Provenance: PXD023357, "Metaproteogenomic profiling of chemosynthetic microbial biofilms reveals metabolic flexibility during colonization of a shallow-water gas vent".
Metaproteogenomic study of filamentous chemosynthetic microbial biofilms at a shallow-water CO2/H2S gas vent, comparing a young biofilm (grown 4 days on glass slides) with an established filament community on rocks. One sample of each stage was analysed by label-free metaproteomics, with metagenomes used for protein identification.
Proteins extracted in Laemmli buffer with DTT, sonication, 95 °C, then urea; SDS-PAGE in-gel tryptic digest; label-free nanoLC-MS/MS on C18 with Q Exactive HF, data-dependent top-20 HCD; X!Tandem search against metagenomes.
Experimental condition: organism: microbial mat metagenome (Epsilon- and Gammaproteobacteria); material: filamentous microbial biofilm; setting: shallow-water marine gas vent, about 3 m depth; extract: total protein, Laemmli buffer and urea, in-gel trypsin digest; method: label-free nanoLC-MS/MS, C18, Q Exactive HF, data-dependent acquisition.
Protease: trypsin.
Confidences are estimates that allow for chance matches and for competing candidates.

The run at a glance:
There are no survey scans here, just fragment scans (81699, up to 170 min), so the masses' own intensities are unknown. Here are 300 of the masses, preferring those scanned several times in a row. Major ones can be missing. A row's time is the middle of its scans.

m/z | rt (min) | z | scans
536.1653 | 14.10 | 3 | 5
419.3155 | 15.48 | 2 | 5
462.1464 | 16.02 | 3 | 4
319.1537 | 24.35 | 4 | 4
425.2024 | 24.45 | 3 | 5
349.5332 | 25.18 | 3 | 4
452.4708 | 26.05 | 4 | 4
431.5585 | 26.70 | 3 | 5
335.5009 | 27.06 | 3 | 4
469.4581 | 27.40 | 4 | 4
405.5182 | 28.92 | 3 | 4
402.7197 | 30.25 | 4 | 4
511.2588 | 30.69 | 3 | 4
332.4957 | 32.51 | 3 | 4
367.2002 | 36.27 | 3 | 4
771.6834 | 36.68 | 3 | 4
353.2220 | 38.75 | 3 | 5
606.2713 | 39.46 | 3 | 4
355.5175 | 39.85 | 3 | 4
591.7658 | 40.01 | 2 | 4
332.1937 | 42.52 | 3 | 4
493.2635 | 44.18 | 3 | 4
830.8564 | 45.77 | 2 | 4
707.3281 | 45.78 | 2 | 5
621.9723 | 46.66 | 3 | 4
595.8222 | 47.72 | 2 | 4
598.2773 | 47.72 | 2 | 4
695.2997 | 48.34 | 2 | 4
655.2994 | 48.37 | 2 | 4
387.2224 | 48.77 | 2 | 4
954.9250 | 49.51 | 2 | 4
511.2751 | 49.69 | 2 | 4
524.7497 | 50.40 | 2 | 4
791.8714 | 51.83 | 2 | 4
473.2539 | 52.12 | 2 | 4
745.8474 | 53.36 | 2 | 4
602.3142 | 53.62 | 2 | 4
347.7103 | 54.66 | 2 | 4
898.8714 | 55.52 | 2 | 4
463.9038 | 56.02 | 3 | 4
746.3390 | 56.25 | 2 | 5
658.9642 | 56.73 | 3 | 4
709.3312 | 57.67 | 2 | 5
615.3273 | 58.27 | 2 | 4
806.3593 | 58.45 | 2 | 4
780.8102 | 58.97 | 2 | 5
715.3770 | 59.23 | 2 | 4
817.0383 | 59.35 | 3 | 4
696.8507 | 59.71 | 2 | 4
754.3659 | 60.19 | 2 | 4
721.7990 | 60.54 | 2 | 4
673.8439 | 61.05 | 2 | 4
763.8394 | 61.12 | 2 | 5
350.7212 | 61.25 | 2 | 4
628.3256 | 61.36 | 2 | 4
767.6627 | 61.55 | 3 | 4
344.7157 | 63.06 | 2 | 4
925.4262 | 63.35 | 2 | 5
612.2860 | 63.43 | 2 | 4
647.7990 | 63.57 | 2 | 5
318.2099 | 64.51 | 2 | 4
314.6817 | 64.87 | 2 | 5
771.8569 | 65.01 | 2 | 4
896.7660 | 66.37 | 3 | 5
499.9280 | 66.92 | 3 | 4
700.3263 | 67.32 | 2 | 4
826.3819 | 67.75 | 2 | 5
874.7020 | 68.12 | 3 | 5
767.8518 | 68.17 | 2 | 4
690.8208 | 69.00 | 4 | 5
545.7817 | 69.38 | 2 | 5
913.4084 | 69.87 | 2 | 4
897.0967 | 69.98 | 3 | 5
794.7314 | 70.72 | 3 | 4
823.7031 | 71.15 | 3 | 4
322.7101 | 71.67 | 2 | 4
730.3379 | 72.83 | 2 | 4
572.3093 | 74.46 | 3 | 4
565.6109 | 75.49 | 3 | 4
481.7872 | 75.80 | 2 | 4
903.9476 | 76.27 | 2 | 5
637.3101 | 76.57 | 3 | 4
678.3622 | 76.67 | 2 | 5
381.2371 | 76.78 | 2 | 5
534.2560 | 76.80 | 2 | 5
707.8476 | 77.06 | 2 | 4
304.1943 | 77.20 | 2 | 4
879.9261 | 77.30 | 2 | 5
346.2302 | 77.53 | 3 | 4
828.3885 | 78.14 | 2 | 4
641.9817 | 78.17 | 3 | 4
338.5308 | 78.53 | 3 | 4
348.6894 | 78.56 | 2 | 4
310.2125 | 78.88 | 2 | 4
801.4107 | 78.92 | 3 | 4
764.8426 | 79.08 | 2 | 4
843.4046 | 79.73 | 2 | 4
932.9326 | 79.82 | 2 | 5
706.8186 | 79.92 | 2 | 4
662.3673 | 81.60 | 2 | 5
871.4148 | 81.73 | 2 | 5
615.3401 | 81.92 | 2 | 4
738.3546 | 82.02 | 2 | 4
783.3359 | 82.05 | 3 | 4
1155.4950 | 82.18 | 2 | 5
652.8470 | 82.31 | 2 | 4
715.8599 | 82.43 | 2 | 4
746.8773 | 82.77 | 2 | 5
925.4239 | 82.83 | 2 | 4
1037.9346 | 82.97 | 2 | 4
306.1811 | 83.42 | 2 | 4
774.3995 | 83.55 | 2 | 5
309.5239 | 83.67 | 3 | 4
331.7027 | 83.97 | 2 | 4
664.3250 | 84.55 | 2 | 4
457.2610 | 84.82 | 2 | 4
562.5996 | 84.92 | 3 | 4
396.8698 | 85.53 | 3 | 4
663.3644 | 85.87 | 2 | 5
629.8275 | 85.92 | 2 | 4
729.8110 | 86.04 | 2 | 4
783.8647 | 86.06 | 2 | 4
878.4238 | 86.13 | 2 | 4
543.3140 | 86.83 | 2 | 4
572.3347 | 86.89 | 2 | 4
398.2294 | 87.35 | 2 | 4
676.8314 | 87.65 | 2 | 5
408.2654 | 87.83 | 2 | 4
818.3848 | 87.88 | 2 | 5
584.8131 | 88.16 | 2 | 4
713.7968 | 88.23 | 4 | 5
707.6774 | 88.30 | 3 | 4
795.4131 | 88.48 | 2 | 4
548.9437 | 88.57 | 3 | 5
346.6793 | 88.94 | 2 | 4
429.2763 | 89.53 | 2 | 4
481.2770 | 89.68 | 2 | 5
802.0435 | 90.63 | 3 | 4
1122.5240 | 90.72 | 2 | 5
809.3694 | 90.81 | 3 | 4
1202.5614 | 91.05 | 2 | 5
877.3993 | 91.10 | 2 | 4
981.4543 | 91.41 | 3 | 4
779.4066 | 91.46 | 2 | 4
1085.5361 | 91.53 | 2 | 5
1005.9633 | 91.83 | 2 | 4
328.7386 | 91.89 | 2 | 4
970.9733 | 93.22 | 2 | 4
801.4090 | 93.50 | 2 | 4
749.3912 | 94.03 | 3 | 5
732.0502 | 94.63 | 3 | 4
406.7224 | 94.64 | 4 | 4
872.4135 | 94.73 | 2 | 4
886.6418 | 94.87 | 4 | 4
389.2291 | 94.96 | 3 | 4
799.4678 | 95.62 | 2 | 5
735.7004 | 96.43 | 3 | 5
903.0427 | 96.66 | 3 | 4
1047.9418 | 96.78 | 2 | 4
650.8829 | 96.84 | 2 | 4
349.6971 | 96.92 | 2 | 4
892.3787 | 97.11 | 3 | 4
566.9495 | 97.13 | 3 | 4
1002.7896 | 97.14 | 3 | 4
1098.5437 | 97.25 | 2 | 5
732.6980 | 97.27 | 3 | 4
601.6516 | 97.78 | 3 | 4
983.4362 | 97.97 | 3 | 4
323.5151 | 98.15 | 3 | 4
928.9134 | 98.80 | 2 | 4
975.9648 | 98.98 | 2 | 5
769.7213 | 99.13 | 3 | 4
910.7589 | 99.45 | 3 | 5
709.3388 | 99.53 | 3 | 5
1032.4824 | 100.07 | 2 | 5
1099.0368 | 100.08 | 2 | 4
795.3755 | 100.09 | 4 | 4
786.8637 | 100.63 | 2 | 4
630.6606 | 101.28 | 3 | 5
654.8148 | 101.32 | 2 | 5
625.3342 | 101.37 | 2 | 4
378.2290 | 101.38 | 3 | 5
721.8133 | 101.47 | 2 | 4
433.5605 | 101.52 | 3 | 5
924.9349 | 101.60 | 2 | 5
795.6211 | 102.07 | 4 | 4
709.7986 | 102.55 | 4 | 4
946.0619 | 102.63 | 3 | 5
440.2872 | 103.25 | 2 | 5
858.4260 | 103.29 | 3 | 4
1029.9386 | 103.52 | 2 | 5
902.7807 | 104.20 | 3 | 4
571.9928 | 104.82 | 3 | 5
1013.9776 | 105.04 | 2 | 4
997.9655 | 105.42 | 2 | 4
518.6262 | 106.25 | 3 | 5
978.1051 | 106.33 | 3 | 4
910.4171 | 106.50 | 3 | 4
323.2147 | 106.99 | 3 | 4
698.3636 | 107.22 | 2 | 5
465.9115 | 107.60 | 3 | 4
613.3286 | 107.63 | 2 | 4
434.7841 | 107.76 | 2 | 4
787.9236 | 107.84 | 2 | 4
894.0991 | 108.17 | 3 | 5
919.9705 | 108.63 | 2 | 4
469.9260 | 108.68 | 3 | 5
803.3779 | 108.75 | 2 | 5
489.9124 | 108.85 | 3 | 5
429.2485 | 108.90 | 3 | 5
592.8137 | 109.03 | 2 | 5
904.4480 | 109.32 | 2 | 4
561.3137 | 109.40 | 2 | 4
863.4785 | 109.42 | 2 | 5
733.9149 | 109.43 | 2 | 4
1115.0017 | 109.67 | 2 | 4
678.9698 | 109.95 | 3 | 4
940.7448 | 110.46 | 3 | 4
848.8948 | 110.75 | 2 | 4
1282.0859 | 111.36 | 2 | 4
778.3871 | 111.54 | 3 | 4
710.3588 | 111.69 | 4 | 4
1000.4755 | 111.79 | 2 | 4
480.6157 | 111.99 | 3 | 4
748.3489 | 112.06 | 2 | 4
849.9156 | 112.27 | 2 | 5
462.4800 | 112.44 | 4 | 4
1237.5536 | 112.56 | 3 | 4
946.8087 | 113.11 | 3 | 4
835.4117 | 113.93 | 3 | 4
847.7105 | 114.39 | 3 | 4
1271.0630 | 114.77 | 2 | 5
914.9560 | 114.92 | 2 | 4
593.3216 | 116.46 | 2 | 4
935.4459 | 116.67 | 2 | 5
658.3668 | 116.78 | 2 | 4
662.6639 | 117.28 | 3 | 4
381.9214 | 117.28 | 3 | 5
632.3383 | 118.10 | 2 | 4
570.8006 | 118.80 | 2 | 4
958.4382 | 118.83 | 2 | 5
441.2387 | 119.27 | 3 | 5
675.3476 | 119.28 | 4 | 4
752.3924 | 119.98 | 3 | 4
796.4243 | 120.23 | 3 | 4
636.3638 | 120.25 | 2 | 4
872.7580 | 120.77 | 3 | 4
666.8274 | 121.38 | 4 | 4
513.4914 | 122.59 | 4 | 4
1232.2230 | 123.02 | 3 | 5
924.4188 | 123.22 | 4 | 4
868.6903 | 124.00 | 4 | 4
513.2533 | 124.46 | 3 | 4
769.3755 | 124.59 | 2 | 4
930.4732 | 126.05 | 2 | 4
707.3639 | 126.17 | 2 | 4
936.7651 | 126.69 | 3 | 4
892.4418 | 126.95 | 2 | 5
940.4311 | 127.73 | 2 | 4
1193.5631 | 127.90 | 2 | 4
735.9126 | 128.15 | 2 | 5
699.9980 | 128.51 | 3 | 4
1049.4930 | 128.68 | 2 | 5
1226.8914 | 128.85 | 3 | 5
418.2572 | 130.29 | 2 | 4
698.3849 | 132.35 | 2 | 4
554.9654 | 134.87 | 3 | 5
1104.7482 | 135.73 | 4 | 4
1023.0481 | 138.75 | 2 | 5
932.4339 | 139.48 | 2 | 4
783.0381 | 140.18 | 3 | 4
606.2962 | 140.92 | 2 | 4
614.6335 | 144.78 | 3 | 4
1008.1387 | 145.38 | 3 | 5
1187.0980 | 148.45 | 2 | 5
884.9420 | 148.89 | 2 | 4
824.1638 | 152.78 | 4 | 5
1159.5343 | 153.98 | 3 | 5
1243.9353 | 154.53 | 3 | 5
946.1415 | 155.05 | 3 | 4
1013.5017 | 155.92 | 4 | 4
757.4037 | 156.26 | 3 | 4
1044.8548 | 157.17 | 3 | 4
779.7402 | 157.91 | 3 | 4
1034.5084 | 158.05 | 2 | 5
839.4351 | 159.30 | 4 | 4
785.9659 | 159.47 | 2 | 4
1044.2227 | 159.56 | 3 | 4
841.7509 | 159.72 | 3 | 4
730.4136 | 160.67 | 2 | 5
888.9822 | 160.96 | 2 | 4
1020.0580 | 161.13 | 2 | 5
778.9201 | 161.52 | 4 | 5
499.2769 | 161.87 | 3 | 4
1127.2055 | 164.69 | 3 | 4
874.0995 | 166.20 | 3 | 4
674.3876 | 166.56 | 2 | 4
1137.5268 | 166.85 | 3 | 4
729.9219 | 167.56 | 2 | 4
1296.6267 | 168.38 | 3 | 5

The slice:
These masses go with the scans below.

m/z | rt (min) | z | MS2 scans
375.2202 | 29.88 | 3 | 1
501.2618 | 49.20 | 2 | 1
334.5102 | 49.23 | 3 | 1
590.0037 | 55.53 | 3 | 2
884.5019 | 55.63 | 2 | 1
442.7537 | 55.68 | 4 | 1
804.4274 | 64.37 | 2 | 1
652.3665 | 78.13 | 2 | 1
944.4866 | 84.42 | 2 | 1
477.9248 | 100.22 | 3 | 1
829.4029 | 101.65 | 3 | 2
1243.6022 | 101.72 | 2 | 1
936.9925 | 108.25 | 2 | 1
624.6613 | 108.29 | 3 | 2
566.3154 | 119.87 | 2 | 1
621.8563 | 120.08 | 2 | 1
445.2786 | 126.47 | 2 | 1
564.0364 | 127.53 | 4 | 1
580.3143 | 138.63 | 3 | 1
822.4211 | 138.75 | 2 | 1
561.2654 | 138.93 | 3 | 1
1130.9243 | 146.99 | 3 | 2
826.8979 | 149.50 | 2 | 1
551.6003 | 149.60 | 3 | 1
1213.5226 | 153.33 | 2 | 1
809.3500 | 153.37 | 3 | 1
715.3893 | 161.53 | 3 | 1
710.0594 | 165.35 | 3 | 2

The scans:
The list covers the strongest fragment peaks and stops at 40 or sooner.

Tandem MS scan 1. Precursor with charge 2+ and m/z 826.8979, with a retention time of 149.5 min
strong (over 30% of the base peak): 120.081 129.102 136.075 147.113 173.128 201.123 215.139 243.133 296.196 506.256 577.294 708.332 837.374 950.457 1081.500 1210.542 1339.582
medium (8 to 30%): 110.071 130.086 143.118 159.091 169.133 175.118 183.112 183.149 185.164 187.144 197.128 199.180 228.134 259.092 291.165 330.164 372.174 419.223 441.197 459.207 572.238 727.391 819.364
Peak labels:
m/z 147.113: y1
m/z 291.165: y3
m/z 419.223: y4
m/z 506.256: y5
m/z 577.294: y6
m/z 708.332: y7
m/z 837.374: y8
m/z 950.457: y9
m/z 1081.500: y10
m/z 1210.542: y11
m/z 1339.582: y12
m/z 201.123: b2
m/z 129.102: y1-H2O
m/z 130.086: y1-NH3
m/z 819.364: y8-H2O
m/z 183.112: b2-H2O
m/z 296.196: b3-H2O
m/z 173.128: a2
m/z 215.139: internal-LE-CO
m/z 243.133: internal-LE
m/z 259.092: internal-EE
m/z 330.164: internal-SLE
m/z 372.174: internal-LEE
m/z 459.207: internal-SLEE
ID: LSLEEMLEMASQGSK
Estimated probability: 0.99

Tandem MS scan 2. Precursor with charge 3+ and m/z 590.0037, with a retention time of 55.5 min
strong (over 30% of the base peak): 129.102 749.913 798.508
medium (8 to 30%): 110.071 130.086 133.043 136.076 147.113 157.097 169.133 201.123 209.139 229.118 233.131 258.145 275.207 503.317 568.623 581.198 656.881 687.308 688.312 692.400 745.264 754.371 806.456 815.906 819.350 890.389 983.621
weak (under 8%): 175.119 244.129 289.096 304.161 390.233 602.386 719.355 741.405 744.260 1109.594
Peak labels:
m/z 147.113: y1
m/z 275.207: y2
m/z 390.233: y3
m/z 503.317: y4
m/z 602.386: y5
m/z 798.508: y7
m/z 983.621: y9
m/z 656.881: y12++
m/z 692.400: y13++
m/z 749.913: y14++
m/z 806.456: y15++
m/z 157.097: b2
m/z 130.086: y1-NH3
m/z 741.405: y14-NH3++
m/z 129.102: a2
m/z 201.123: internal-ID-CO
m/z 229.118: internal-ID
m/z 244.129: internal-DK
ID: GVIDASNQGKPVVLDKK
Estimated probability: 0.99

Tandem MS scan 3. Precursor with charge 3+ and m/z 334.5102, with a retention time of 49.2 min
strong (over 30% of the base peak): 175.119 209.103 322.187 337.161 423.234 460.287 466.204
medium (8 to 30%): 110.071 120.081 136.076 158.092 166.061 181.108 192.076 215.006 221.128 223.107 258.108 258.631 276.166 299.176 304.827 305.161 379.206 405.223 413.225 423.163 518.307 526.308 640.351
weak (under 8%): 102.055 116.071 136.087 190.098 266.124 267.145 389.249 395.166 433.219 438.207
Peak labels:
m/z 175.119: y1
m/z 322.187: y2
m/z 423.234: y3
m/z 209.103: b2
m/z 337.161: b3
m/z 466.204: b4
m/z 158.092: y1-NH3
m/z 305.161: y2-NH3
m/z 405.223: y3-H2O
m/z 518.307: y4-H2O
m/z 181.108: a2
m/z 438.207: a4
m/z 258.108: internal-QE
m/z 266.124: internal-HQ
m/z 395.166: internal-HQE
m/z 102.055: imm. E
m/z 110.071: imm. H
m/z 120.081: imm. F
ID: AHQELTFR
Estimated probability: 0.99

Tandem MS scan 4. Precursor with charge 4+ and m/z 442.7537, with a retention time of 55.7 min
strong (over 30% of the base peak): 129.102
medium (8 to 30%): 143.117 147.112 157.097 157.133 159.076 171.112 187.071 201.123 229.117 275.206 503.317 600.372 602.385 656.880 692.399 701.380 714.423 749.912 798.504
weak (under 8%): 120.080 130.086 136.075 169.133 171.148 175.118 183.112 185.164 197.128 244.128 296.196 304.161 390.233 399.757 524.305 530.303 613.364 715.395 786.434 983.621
The same neutral mass as scan 2, in a different charge state and at about the same time. Recurring here: scan 2's y3, y4, y5, y7, y9, y12++, y13++ and y14++.
Peak labels:
m/z 147.112: y1
m/z 275.206: y2
m/z 390.233: y3
m/z 503.317: y4
m/z 602.385: y5
m/z 798.504: y7
m/z 399.757: y7++
m/z 983.621: y9
m/z 613.364: y11++
m/z 656.880: y12++
m/z 692.399: y13++
m/z 749.912: y14++
m/z 157.097: b2
m/z 130.086: y1-NH3
m/z 129.102: a2
m/z 159.076: internal-AS
m/z 169.133: internal-PV-CO
m/z 187.071: internal-DA
m/z 197.128: internal-PV
m/z 201.123: internal-ID-CO
m/z 229.117: internal-ID
m/z 244.128: internal-DK
m/z 296.196: internal-PVV
m/z 524.305: internal-PVVLD
ID: GVIDASNQGKPVVLDKK
Estimated probability: 0.99

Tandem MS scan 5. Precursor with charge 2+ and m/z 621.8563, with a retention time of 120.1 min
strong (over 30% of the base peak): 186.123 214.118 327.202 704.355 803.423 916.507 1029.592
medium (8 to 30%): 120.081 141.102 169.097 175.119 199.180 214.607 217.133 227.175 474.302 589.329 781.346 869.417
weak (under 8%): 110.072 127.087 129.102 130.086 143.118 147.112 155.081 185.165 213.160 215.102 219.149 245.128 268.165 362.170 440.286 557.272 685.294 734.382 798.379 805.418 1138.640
Peak labels:
m/z 175.119: y1
m/z 474.302: y4
m/z 589.329: y5
m/z 704.355: y6
m/z 803.423: y7
m/z 916.507: y8
m/z 1029.592: y9
m/z 214.118: b2
m/z 327.202: b3
m/z 440.286: b4
m/z 186.123: a2
m/z 185.165: internal-VL-CO
m/z 199.180: internal-LL-CO
m/z 213.160: internal-VL
m/z 215.102: internal-VD
m/z 227.175: internal-LL
ID: NVLLVDDSIVR
Estimated probability: 0.99

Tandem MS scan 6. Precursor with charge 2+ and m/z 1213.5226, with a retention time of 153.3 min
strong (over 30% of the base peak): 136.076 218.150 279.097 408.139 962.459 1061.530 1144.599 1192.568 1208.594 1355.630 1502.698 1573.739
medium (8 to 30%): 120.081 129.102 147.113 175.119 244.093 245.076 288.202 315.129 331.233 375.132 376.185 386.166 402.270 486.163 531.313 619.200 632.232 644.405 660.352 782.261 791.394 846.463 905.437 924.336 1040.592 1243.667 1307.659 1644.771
Peak labels: none
ID: no reliable match

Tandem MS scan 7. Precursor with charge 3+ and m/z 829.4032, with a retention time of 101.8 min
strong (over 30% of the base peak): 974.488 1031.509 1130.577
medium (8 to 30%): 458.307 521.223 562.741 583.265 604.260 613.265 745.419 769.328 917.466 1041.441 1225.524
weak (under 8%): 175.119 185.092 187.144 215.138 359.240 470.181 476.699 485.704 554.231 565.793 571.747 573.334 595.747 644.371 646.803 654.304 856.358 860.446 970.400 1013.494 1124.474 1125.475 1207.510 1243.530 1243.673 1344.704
Peak labels:
m/z 175.119: y1
m/z 359.240: y3
m/z 458.307: y4
m/z 573.334: y5
m/z 644.371: y6
m/z 745.419: y7
m/z 860.446: y8
m/z 917.466: y9
m/z 974.488: y10
m/z 1031.509: y11
m/z 1130.577: y12
m/z 565.793: y12++
m/z 1344.704: y14
m/z 856.358: b8
m/z 970.400: b9
m/z 485.704: b9++
m/z 1041.441: b10
m/z 521.223: b10++
m/z 571.747: b11++
m/z 1243.530: b12
m/z 1013.494: y11-H2O
m/z 476.699: b9-H2O++
m/z 1124.474: b11-H2O
m/z 562.741: b11-H2O++
m/z 1225.524: b12-H2O
m/z 613.265: b12-H2O++
m/z 187.144: internal-TI-CO
m/z 215.138: internal-TI
m/z 1125.475: b11-H2O isotope
ID: M[+15.9949]SHNIADANATTIVGGGDTADVALR
Estimated probability: 0.99

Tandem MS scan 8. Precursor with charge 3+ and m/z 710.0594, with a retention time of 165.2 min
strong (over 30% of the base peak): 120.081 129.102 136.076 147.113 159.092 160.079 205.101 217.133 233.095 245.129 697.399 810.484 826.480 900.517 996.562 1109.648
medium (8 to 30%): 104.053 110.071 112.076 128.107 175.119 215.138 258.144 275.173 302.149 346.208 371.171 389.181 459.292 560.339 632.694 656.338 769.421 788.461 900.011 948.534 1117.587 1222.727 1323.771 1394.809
Peak labels:
m/z 147.113: y1
m/z 275.173: y2
m/z 346.208: y3
m/z 459.292: y4
m/z 560.339: y5
m/z 697.399: y6
m/z 810.484: y7
m/z 996.562: y8
m/z 1109.648: y9
m/z 1222.727: y10
m/z 1323.771: y11
m/z 1394.809: y12
m/z 826.480: y15++
m/z 900.011: y16++
m/z 948.534: y17++
m/z 632.694: y17+++
m/z 233.095: b2
m/z 129.102: y1-H2O
m/z 258.144: y2-NH3
m/z 205.101: a2
m/z 302.149: a3
m/z 215.138: internal-TL
m/z 217.133: internal-PF-CO
m/z 245.129: internal-PF
m/z 389.181: internal-PFGS
m/z 104.053: imm. M
m/z 110.071: imm. H
m/z 120.081: imm. F
m/z 159.092: imm. W
m/z 900.517: y16++ isotope
ID: MTPFGSLATLLWLHTLAQK
Estimated probability: 0.99

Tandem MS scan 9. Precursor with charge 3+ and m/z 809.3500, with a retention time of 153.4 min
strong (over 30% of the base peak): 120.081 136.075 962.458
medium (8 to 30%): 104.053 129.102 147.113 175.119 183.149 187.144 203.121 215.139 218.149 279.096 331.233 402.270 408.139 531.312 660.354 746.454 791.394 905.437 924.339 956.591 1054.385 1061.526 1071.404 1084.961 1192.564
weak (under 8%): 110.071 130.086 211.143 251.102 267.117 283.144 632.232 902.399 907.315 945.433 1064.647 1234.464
Peak labels: none
ID: no reliable match

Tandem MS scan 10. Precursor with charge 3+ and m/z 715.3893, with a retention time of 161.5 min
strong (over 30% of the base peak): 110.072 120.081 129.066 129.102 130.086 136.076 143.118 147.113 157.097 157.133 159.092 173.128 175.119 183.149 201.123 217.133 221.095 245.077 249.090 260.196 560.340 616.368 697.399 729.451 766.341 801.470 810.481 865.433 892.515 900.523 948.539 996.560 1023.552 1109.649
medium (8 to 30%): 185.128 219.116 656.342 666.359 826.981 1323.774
Compared with scan 8, this peptide measures about 15.99 Da heavier. Recurring here: scan 8's y1, y5, y6, y7, y8, y9, y11 and y17++. Shifted by that mass: that scan's b2 to 249.090.
Peak labels:
m/z 147.113: y1
m/z 560.340: y5
m/z 697.399: y6
m/z 810.481: y7
m/z 996.560: y8
m/z 1109.649: y9
m/z 1323.774: y11
m/z 948.539: y17++
m/z 249.090: b2
m/z 129.102: y1-H2O
m/z 130.086: y1-NH3
m/z 221.095: a2
m/z 157.133: internal-LA-CO
m/z 173.128: internal-SL-CO
m/z 185.128: internal-LA
m/z 201.123: internal-SL
m/z 110.072: imm. H
m/z 120.081: imm. F
m/z 159.092: imm. W
ID: M[+15.9949]TPFGSLATLLWLHTLAQK
Estimated probability: 0.90

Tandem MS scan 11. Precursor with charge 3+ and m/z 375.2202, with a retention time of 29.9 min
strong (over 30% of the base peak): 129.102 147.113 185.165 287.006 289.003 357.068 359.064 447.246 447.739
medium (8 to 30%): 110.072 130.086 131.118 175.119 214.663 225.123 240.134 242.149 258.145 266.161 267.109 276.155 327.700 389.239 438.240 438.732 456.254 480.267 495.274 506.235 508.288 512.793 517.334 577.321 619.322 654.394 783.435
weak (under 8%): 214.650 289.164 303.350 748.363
Peak labels:
m/z 147.113: y1
m/z 276.155: y2
m/z 389.239: y3
m/z 517.334: y4
m/z 654.394: y5
m/z 327.700: y5++
m/z 783.435: y6
m/z 456.254: y7++
m/z 512.793: y8++
m/z 129.102: y1-H2O
m/z 130.086: y1-NH3
m/z 258.145: y2-H2O
m/z 447.246: y7-H2O++
m/z 447.739: y7-NH3++
m/z 480.267: b8-H2O++
m/z 185.165: a2
m/z 508.288: internal-EHKI
m/z 110.072: imm. H
ID: VLQEHKIEK
Estimated probability: 0.75
Not ruled out: VLQQ[+0.9840]HKIEK 0.10

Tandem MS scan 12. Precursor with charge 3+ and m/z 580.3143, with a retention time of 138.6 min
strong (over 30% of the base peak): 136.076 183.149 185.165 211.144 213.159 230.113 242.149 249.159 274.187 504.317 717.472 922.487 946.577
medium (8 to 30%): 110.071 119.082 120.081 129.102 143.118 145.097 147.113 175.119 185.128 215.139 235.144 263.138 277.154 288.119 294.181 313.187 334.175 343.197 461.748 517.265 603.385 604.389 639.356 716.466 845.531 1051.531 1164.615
Peak labels:
m/z 175.119: y1
m/z 274.187: y2
m/z 639.356: y5
m/z 922.487: y7
m/z 461.748: y7++
m/z 1051.531: y8
m/z 1164.615: y9
m/z 242.149: b3
m/z 313.187: b4
m/z 517.265: y8-H2O++
m/z 334.175: internal-AVY
m/z 110.071: imm. H
m/z 136.076: imm. Y
ID: GAIAVYIEPWHIDVR
Estimated probability: 0.95

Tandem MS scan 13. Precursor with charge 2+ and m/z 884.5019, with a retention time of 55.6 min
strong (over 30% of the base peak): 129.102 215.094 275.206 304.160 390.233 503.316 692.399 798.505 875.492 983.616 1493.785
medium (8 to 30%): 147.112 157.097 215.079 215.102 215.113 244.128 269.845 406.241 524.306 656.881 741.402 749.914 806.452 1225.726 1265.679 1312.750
Same neutral mass as scan 2, in a different charge state and at about the same time. The peaks in common include scan 2's y3, y4, y7, y9, y12++, y13++, y14++ and y15++.
Peak labels:
m/z 147.112: y1
m/z 275.206: y2
m/z 390.233: y3
m/z 503.316: y4
m/z 798.505: y7
m/z 983.616: y9
m/z 1225.726: y11
m/z 1312.750: y12
m/z 656.881: y12++
m/z 692.399: y13++
m/z 749.914: y14++
m/z 806.452: y15++
m/z 157.097: b2
m/z 1265.679: b13
m/z 1493.785: b15
m/z 741.402: y14-NH3++
m/z 129.102: a2
m/z 875.492: precursor-H2O++
m/z 244.128: internal-DK
m/z 524.306: internal-PVVLD
ID: GVIDASNQGKPVVLDKK
Estimated probability: 0.99

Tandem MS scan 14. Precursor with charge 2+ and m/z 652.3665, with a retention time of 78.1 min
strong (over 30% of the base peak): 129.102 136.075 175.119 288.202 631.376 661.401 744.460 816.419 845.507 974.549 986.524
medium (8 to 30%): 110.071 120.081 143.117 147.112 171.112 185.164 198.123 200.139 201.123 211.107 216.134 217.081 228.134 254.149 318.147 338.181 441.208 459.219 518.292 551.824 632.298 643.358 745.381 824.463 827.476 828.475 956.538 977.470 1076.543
Peak labels:
m/z 175.119: y1
m/z 288.202: y2
m/z 518.292: y4
m/z 631.376: y5
m/z 744.460: y6
m/z 845.507: y7
m/z 974.549: y8
m/z 551.824: y9++
m/z 459.219: b5
m/z 828.475: y7-NH3
m/z 956.538: y8-H2O
m/z 441.208: b5-H2O
m/z 643.358: precursor-H2O++
m/z 198.123: internal-SK-H2O
m/z 216.134: internal-SK
ID: GGSKETLLTEIR
Estimated probability: 0.99

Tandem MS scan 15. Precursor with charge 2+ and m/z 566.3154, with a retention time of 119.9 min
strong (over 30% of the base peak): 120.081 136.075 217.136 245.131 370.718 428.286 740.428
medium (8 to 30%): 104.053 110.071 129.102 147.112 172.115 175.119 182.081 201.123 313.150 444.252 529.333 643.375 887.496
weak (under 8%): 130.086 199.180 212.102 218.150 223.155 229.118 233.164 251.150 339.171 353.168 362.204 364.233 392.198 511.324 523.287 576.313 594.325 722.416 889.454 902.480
Peak labels:
m/z 147.112: y1
m/z 218.150: y2
m/z 428.286: y4
m/z 529.333: y5
m/z 643.375: y6
m/z 740.428: y7
m/z 370.718: y7++
m/z 887.496: y8
m/z 444.252: y8++
m/z 245.131: b2
m/z 392.198: b3
m/z 129.102: y1-H2O
m/z 130.086: y1-NH3
m/z 201.123: y2-NH3
m/z 511.324: y5-H2O
m/z 722.416: y7-H2O
m/z 362.204: y7-NH3++
m/z 217.136: a2
m/z 212.102: internal-PN
m/z 313.150: internal-PNT
m/z 523.287: internal-PNTPL
m/z 594.325: internal-PNTPLA
m/z 104.053: imm. M
m/z 120.081: imm. F
ID: MLFPNTPLAK
Estimated probability: 0.99

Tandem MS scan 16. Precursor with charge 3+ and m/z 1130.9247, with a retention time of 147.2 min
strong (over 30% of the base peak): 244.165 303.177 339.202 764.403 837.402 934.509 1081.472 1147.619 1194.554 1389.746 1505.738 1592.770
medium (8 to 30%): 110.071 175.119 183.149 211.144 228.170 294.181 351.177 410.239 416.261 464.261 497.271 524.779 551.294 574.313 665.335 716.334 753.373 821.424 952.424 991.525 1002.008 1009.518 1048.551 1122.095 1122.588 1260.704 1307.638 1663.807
Peak labels: none
ID: no peptide assigned

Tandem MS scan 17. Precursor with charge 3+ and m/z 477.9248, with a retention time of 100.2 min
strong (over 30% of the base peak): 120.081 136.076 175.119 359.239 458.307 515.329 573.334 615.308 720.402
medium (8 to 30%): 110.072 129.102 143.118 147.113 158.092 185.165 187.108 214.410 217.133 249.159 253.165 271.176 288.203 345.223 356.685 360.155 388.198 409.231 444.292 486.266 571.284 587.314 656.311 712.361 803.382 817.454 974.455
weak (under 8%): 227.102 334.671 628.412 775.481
Peak labels:
m/z 175.119: y1
m/z 288.203: y2
m/z 359.239: y3
m/z 458.307: y4
m/z 573.334: y5
m/z 720.402: y6
m/z 817.454: y7
m/z 409.231: y7++
m/z 388.198: y10+++
m/z 486.266: b4
m/z 615.308: b5
m/z 712.361: b6
m/z 356.685: b6++
m/z 974.455: b8
m/z 158.092: y1-NH3
m/z 271.176: y2-NH3
m/z 253.165: b2-NH3
m/z 587.314: a5
m/z 227.102: internal-EP
m/z 360.155: internal-PFD
m/z 120.081: imm. F
ID: VR[+14.0157]DTEPFDVALR
Estimated probability: 0.65
Not ruled out: VRD[+14.0157]TEPFDVALR 0.20

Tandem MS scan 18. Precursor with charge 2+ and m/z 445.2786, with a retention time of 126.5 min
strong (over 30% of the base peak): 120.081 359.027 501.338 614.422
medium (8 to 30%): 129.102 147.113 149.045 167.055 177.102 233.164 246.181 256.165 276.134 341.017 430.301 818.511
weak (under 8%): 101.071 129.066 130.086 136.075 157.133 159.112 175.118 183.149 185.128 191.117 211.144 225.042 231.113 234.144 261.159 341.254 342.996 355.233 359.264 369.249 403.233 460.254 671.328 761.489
Peak labels:
m/z 147.113: y1
m/z 430.301: y4
m/z 501.338: y5
m/z 614.422: y6
m/z 761.489: y7
m/z 276.134: b2
m/z 460.254: b4
m/z 129.102: y1-H2O
m/z 130.086: y1-NH3
m/z 101.071: a1
m/z 129.066: internal-AG
m/z 157.133: internal-IA-CO
m/z 185.128: internal-IA
m/z 233.164: internal-FI-CO
m/z 261.159: internal-FI
m/z 355.233: internal-IAGI
m/z 120.081: imm. F
ID: QFIAGIIK
Estimated probability: 0.90

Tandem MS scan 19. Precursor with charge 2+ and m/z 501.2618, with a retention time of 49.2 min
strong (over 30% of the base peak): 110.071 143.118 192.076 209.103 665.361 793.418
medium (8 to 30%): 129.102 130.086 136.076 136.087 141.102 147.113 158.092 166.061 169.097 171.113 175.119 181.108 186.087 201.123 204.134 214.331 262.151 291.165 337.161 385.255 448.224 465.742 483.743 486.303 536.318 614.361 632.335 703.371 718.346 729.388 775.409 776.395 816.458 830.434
The same neutral mass as scan 3, in a different charge state and at about the same time. Recurring here: scan 3's b2, b3 and y1.
Peak labels:
m/z 175.119: y1
m/z 536.318: y4
m/z 665.361: y5
m/z 793.418: y6
m/z 465.742: y7++
m/z 209.103: b2
m/z 337.161: b3
m/z 158.092: y1-NH3
m/z 775.409: y6-H2O
m/z 776.395: y6-NH3
m/z 181.108: a2
m/z 110.071: imm. H
ID: AHQELTFR
Estimated probability: 0.99

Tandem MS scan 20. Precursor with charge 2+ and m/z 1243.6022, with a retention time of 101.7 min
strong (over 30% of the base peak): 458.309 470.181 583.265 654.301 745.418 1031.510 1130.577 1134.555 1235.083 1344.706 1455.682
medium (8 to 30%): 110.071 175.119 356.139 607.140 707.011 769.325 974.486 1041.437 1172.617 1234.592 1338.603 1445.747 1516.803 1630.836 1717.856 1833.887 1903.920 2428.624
Same neutral mass as scan 7, at another charge and at about the same time. The peaks in common include scan 7's b10, y1, y4, y7, y10, y11, y12 and y14.
Peak labels:
m/z 175.119: y1
m/z 458.309: y4
m/z 745.418: y7
m/z 974.486: y10
m/z 1031.510: y11
m/z 1130.577: y12
m/z 1344.706: y14
m/z 1445.747: y15
m/z 1516.803: y16
m/z 1630.836: y17
m/z 1041.437: b10
m/z 1455.682: b14
m/z 1338.603: b13-H2O
m/z 1234.592: precursor-H2O++
m/z 1235.083: precursor-NH3++
m/z 110.071: imm. H
ID: M[+15.9949]SHNIADANATTIVGGGDTADVALR
Estimated probability: 0.90

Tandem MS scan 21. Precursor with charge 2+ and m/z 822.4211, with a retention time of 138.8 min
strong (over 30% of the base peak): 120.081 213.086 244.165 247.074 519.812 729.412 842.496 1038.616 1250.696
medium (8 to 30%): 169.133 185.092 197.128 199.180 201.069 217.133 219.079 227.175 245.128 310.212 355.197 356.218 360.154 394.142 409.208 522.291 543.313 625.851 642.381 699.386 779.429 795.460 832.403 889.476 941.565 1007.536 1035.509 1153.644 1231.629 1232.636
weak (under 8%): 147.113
Peak labels:
m/z 147.113: y1
m/z 244.165: y2
m/z 543.313: y5
m/z 642.381: y6
m/z 729.412: y7
m/z 842.496: y8
m/z 941.565: y9
m/z 1038.616: y10
m/z 519.812: y10++
m/z 1153.644: y11
m/z 1250.696: y12
m/z 625.851: y12++
m/z 699.386: y13++
m/z 247.074: b2
m/z 394.142: b3
m/z 355.197: y3-H2O
m/z 219.079: a2
m/z 169.133: internal-PV-CO
m/z 185.092: internal-PD-CO
m/z 197.128: internal-PV
m/z 213.086: internal-PD
m/z 217.133: internal-FP-CO
m/z 245.128: internal-FP
m/z 310.212: internal-PVI
m/z 360.154: internal-DFP
m/z 409.208: internal-PDPV
m/z 522.291: internal-PDPVI
m/z 120.081: imm. F
ID: MDFPDPVISVAVEPK
Estimated probability: 0.99

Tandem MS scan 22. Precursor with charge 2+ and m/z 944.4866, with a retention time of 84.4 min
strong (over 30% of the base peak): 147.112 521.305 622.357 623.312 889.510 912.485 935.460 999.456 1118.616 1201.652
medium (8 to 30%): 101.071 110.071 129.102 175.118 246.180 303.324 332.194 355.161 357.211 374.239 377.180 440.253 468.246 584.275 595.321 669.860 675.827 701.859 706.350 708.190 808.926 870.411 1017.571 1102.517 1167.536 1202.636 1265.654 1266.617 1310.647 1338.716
Peak labels:
m/z 147.112: y1
m/z 246.180: y2
m/z 374.239: y3
m/z 521.305: y4
m/z 622.357: y5
m/z 889.510: y8
m/z 1017.571: y9
m/z 1118.616: y10
m/z 1265.654: y11
m/z 701.859: y12++
m/z 808.926: y14++
m/z 623.312: b6
m/z 999.456: b9
m/z 1167.536: b11
m/z 584.275: b11++
m/z 1266.617: b12
m/z 129.102: y1-H2O
m/z 357.211: y3-NH3
m/z 1201.652: y11-CH4SO
m/z 1338.716: y12-CH4SO
m/z 669.860: y12-CH4SO++
m/z 355.161: b4-H2O
m/z 468.246: b5-H2O
m/z 706.350: b7-CH4SO
m/z 935.460: b9-CH4SO
m/z 595.321: a6
m/z 912.485: precursor-CH4SO++
m/z 377.180: internal-TFQ
m/z 101.071: imm. Q
m/z 110.071: imm. H
ID: AAETLHM[+15.9949]TQPAVTFQVK
Estimated probability: 0.99

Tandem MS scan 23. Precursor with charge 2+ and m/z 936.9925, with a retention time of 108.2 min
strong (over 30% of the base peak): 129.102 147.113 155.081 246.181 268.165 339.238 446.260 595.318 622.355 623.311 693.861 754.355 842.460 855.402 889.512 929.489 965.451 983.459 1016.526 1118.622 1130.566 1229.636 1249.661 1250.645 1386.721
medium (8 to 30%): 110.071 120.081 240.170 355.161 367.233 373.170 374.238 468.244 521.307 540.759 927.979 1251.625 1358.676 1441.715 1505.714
Peak labels:
m/z 147.113: y1
m/z 246.181: y2
m/z 374.238: y3
m/z 521.307: y4
m/z 622.355: y5
m/z 889.512: y8
m/z 1118.622: y10
m/z 1249.661: y11
m/z 1386.721: y12
m/z 693.861: y12++
m/z 373.170: b4
m/z 623.311: b6
m/z 754.355: b7
m/z 855.402: b8
m/z 983.459: b9
m/z 540.759: b10++
m/z 129.102: y1-H2O
m/z 355.161: b4-H2O
m/z 468.244: b5-H2O
m/z 965.451: b9-H2O
m/z 595.318: a6
m/z 927.979: precursor-NH3++
m/z 268.165: internal-PAV
m/z 110.071: imm. H
m/z 120.081: imm. F
ID: AAETLHMTQPAVTFQVK at M+1
Estimated probability: 0.99

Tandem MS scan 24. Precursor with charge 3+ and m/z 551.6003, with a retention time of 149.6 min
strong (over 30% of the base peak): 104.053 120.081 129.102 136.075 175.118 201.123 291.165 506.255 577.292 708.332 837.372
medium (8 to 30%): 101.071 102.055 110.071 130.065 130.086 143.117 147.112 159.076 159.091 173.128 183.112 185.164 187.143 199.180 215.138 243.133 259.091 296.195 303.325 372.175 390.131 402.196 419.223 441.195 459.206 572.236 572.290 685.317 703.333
The same neutral mass as scan 1, in a different charge state and at about the same time. Shared peaks include that scan's b2, y1, y3, y4, y5, y6, y7 and y8.
Peak labels:
m/z 147.112: y1
m/z 291.165: y3
m/z 419.223: y4
m/z 506.255: y5
m/z 577.292: y6
m/z 708.332: y7
m/z 837.372: y8
m/z 201.123: b2
m/z 572.290: b5
m/z 703.333: b6
m/z 129.102: y1-H2O
m/z 130.086: y1-NH3
m/z 402.196: y4-NH3
m/z 183.112: b2-H2O
m/z 296.195: b3-H2O
m/z 685.317: b6-H2O
m/z 173.128: a2
m/z 159.076: internal-AS
m/z 215.138: internal-LE-CO
m/z 243.133: internal-LE
m/z 259.091: internal-EE
m/z 372.175: internal-LEE
m/z 390.131: internal-EEM
m/z 459.206: internal-SLEE
m/z 101.071: imm. Q
m/z 102.055: imm. E
m/z 104.053: imm. M
ID: LSLEEMLEMASQGSK
Estimated probability: 0.99

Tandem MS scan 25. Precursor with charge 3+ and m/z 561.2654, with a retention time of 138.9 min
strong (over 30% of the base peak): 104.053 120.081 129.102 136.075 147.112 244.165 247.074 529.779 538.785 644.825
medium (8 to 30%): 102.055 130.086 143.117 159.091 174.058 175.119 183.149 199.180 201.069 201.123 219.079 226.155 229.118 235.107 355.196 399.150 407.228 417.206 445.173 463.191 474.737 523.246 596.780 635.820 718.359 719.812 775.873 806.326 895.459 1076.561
Peak labels: none
ID: unassigned

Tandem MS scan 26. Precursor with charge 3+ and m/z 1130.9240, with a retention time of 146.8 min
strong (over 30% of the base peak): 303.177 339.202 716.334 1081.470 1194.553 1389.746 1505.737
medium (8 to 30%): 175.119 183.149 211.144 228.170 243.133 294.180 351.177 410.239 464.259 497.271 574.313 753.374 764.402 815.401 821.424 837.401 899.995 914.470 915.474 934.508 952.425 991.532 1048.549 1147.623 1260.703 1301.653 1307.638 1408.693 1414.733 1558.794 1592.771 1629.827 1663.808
Peak labels: none
ID: no peptide assigned

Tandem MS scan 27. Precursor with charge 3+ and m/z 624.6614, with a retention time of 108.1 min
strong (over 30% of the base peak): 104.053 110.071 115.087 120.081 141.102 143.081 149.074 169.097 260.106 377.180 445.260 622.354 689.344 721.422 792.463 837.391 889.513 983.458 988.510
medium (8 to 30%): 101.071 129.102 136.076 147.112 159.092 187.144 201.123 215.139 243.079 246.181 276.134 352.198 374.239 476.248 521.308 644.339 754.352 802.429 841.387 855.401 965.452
Against scan 22, the neutral mass is about 16.00 Da lighter. Shared peaks include that scan's y1, y2, y3, y4, y5 and y8. Moved by the same mass: that scan's b9 to 983.458.
Peak labels:
m/z 147.112: y1
m/z 246.181: y2
m/z 374.239: y3
m/z 521.308: y4
m/z 622.354: y5
m/z 721.422: y6
m/z 792.463: y7
m/z 889.513: y8
m/z 445.260: y8++
m/z 143.081: b2
m/z 754.352: b7
m/z 855.401: b8
m/z 983.458: b9
m/z 129.102: y1-H2O
m/z 837.391: b8-H2O
m/z 965.452: b9-H2O
m/z 115.087: a2
m/z 141.102: internal-PA-CO
m/z 169.097: internal-PA
m/z 187.144: internal-TL-CO
m/z 201.123: internal-VT
m/z 215.139: internal-TL
m/z 276.134: internal-FQ
m/z 352.198: internal-TLH
m/z 377.180: internal-TFQ
m/z 476.248: internal-VTFQ
m/z 644.339: internal-PAVTFQ
m/z 101.071: imm. Q
m/z 104.053: imm. M
m/z 110.071: imm. H
m/z 120.081: imm. F
ID: AAETLHMTQPAVTFQVK
Estimated probability: 0.99

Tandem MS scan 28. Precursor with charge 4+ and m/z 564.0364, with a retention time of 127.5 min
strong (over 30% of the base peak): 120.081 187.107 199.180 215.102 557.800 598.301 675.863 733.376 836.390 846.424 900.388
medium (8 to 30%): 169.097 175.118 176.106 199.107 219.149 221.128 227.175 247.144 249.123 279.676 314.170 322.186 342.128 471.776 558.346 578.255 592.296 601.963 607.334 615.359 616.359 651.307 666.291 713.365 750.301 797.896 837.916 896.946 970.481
Peak labels:
m/z 175.118: y1
m/z 558.346: y4
m/z 279.676: y4++
m/z 471.776: y8++
m/z 557.800: y10++
m/z 607.334: y11++
m/z 675.863: y12++
m/z 733.376: y13++
m/z 797.896: y14++
m/z 846.424: y15++
m/z 896.946: y16++
m/z 598.301: y16+++
m/z 970.481: y17++
m/z 215.102: b2
m/z 314.170: b3
m/z 713.365: y6-NH3
m/z 837.916: y15-NH3++
m/z 187.107: a2
m/z 199.107: internal-TP
m/z 219.149: internal-VF-CO
m/z 221.128: internal-FT-CO
m/z 247.144: internal-VF
m/z 249.123: internal-FT
m/z 342.128: internal-PED
m/z 578.255: internal-PEDHV
m/z 120.081: imm. F
ID: VDVFTPEDHVGDVIGDLNRR
Estimated probability: 0.99

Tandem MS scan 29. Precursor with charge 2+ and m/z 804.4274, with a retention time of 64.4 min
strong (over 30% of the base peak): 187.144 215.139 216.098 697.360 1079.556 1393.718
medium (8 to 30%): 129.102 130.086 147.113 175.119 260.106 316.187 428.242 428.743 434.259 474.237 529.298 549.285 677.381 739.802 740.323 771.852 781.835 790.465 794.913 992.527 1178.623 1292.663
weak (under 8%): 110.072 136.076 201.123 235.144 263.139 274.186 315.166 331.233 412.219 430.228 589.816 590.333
Peak labels: none
ID: no reliable match

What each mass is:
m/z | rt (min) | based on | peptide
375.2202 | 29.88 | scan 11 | VLQEHKIEK (uncertain)
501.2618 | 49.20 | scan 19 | AHQELTFR
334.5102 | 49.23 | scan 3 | AHQELTFR
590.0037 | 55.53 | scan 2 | GVIDASNQGKPVVLDKK
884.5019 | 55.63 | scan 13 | GVIDASNQGKPVVLDKK
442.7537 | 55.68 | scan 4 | GVIDASNQGKPVVLDKK
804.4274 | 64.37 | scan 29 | not assigned
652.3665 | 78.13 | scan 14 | GGSKETLLTEIR
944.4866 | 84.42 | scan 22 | AAETLHM[+15.9949]TQPAVTFQVK
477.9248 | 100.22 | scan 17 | VR[+14.0157]DTEPFDVALR (site uncertain)
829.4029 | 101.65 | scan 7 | M[+15.9949]SHNIADANATTIVGGGDTADVALR
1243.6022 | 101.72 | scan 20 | M[+15.9949]SHNIADANATTIVGGGDTADVALR
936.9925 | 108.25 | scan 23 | AAETLHMTQPAVTFQVK at M+1
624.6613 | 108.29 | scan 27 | AAETLHMTQPAVTFQVK
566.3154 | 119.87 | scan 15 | MLFPNTPLAK
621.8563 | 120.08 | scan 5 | NVLLVDDSIVR
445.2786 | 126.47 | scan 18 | QFIAGIIK
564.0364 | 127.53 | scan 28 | VDVFTPEDHVGDVIGDLNRR
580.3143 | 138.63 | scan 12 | GAIAVYIEPWHIDVR
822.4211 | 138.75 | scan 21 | MDFPDPVISVAVEPK
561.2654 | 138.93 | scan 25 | not assigned
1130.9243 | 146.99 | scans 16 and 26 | not assigned
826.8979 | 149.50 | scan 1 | LSLEEMLEMASQGSK
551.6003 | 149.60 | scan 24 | LSLEEMLEMASQGSK
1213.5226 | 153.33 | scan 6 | not assigned
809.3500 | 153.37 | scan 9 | not assigned
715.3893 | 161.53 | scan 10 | M[+15.9949]TPFGSLATLLWLHTLAQK
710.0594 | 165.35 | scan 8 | MTPFGSLATLLWLHTLAQK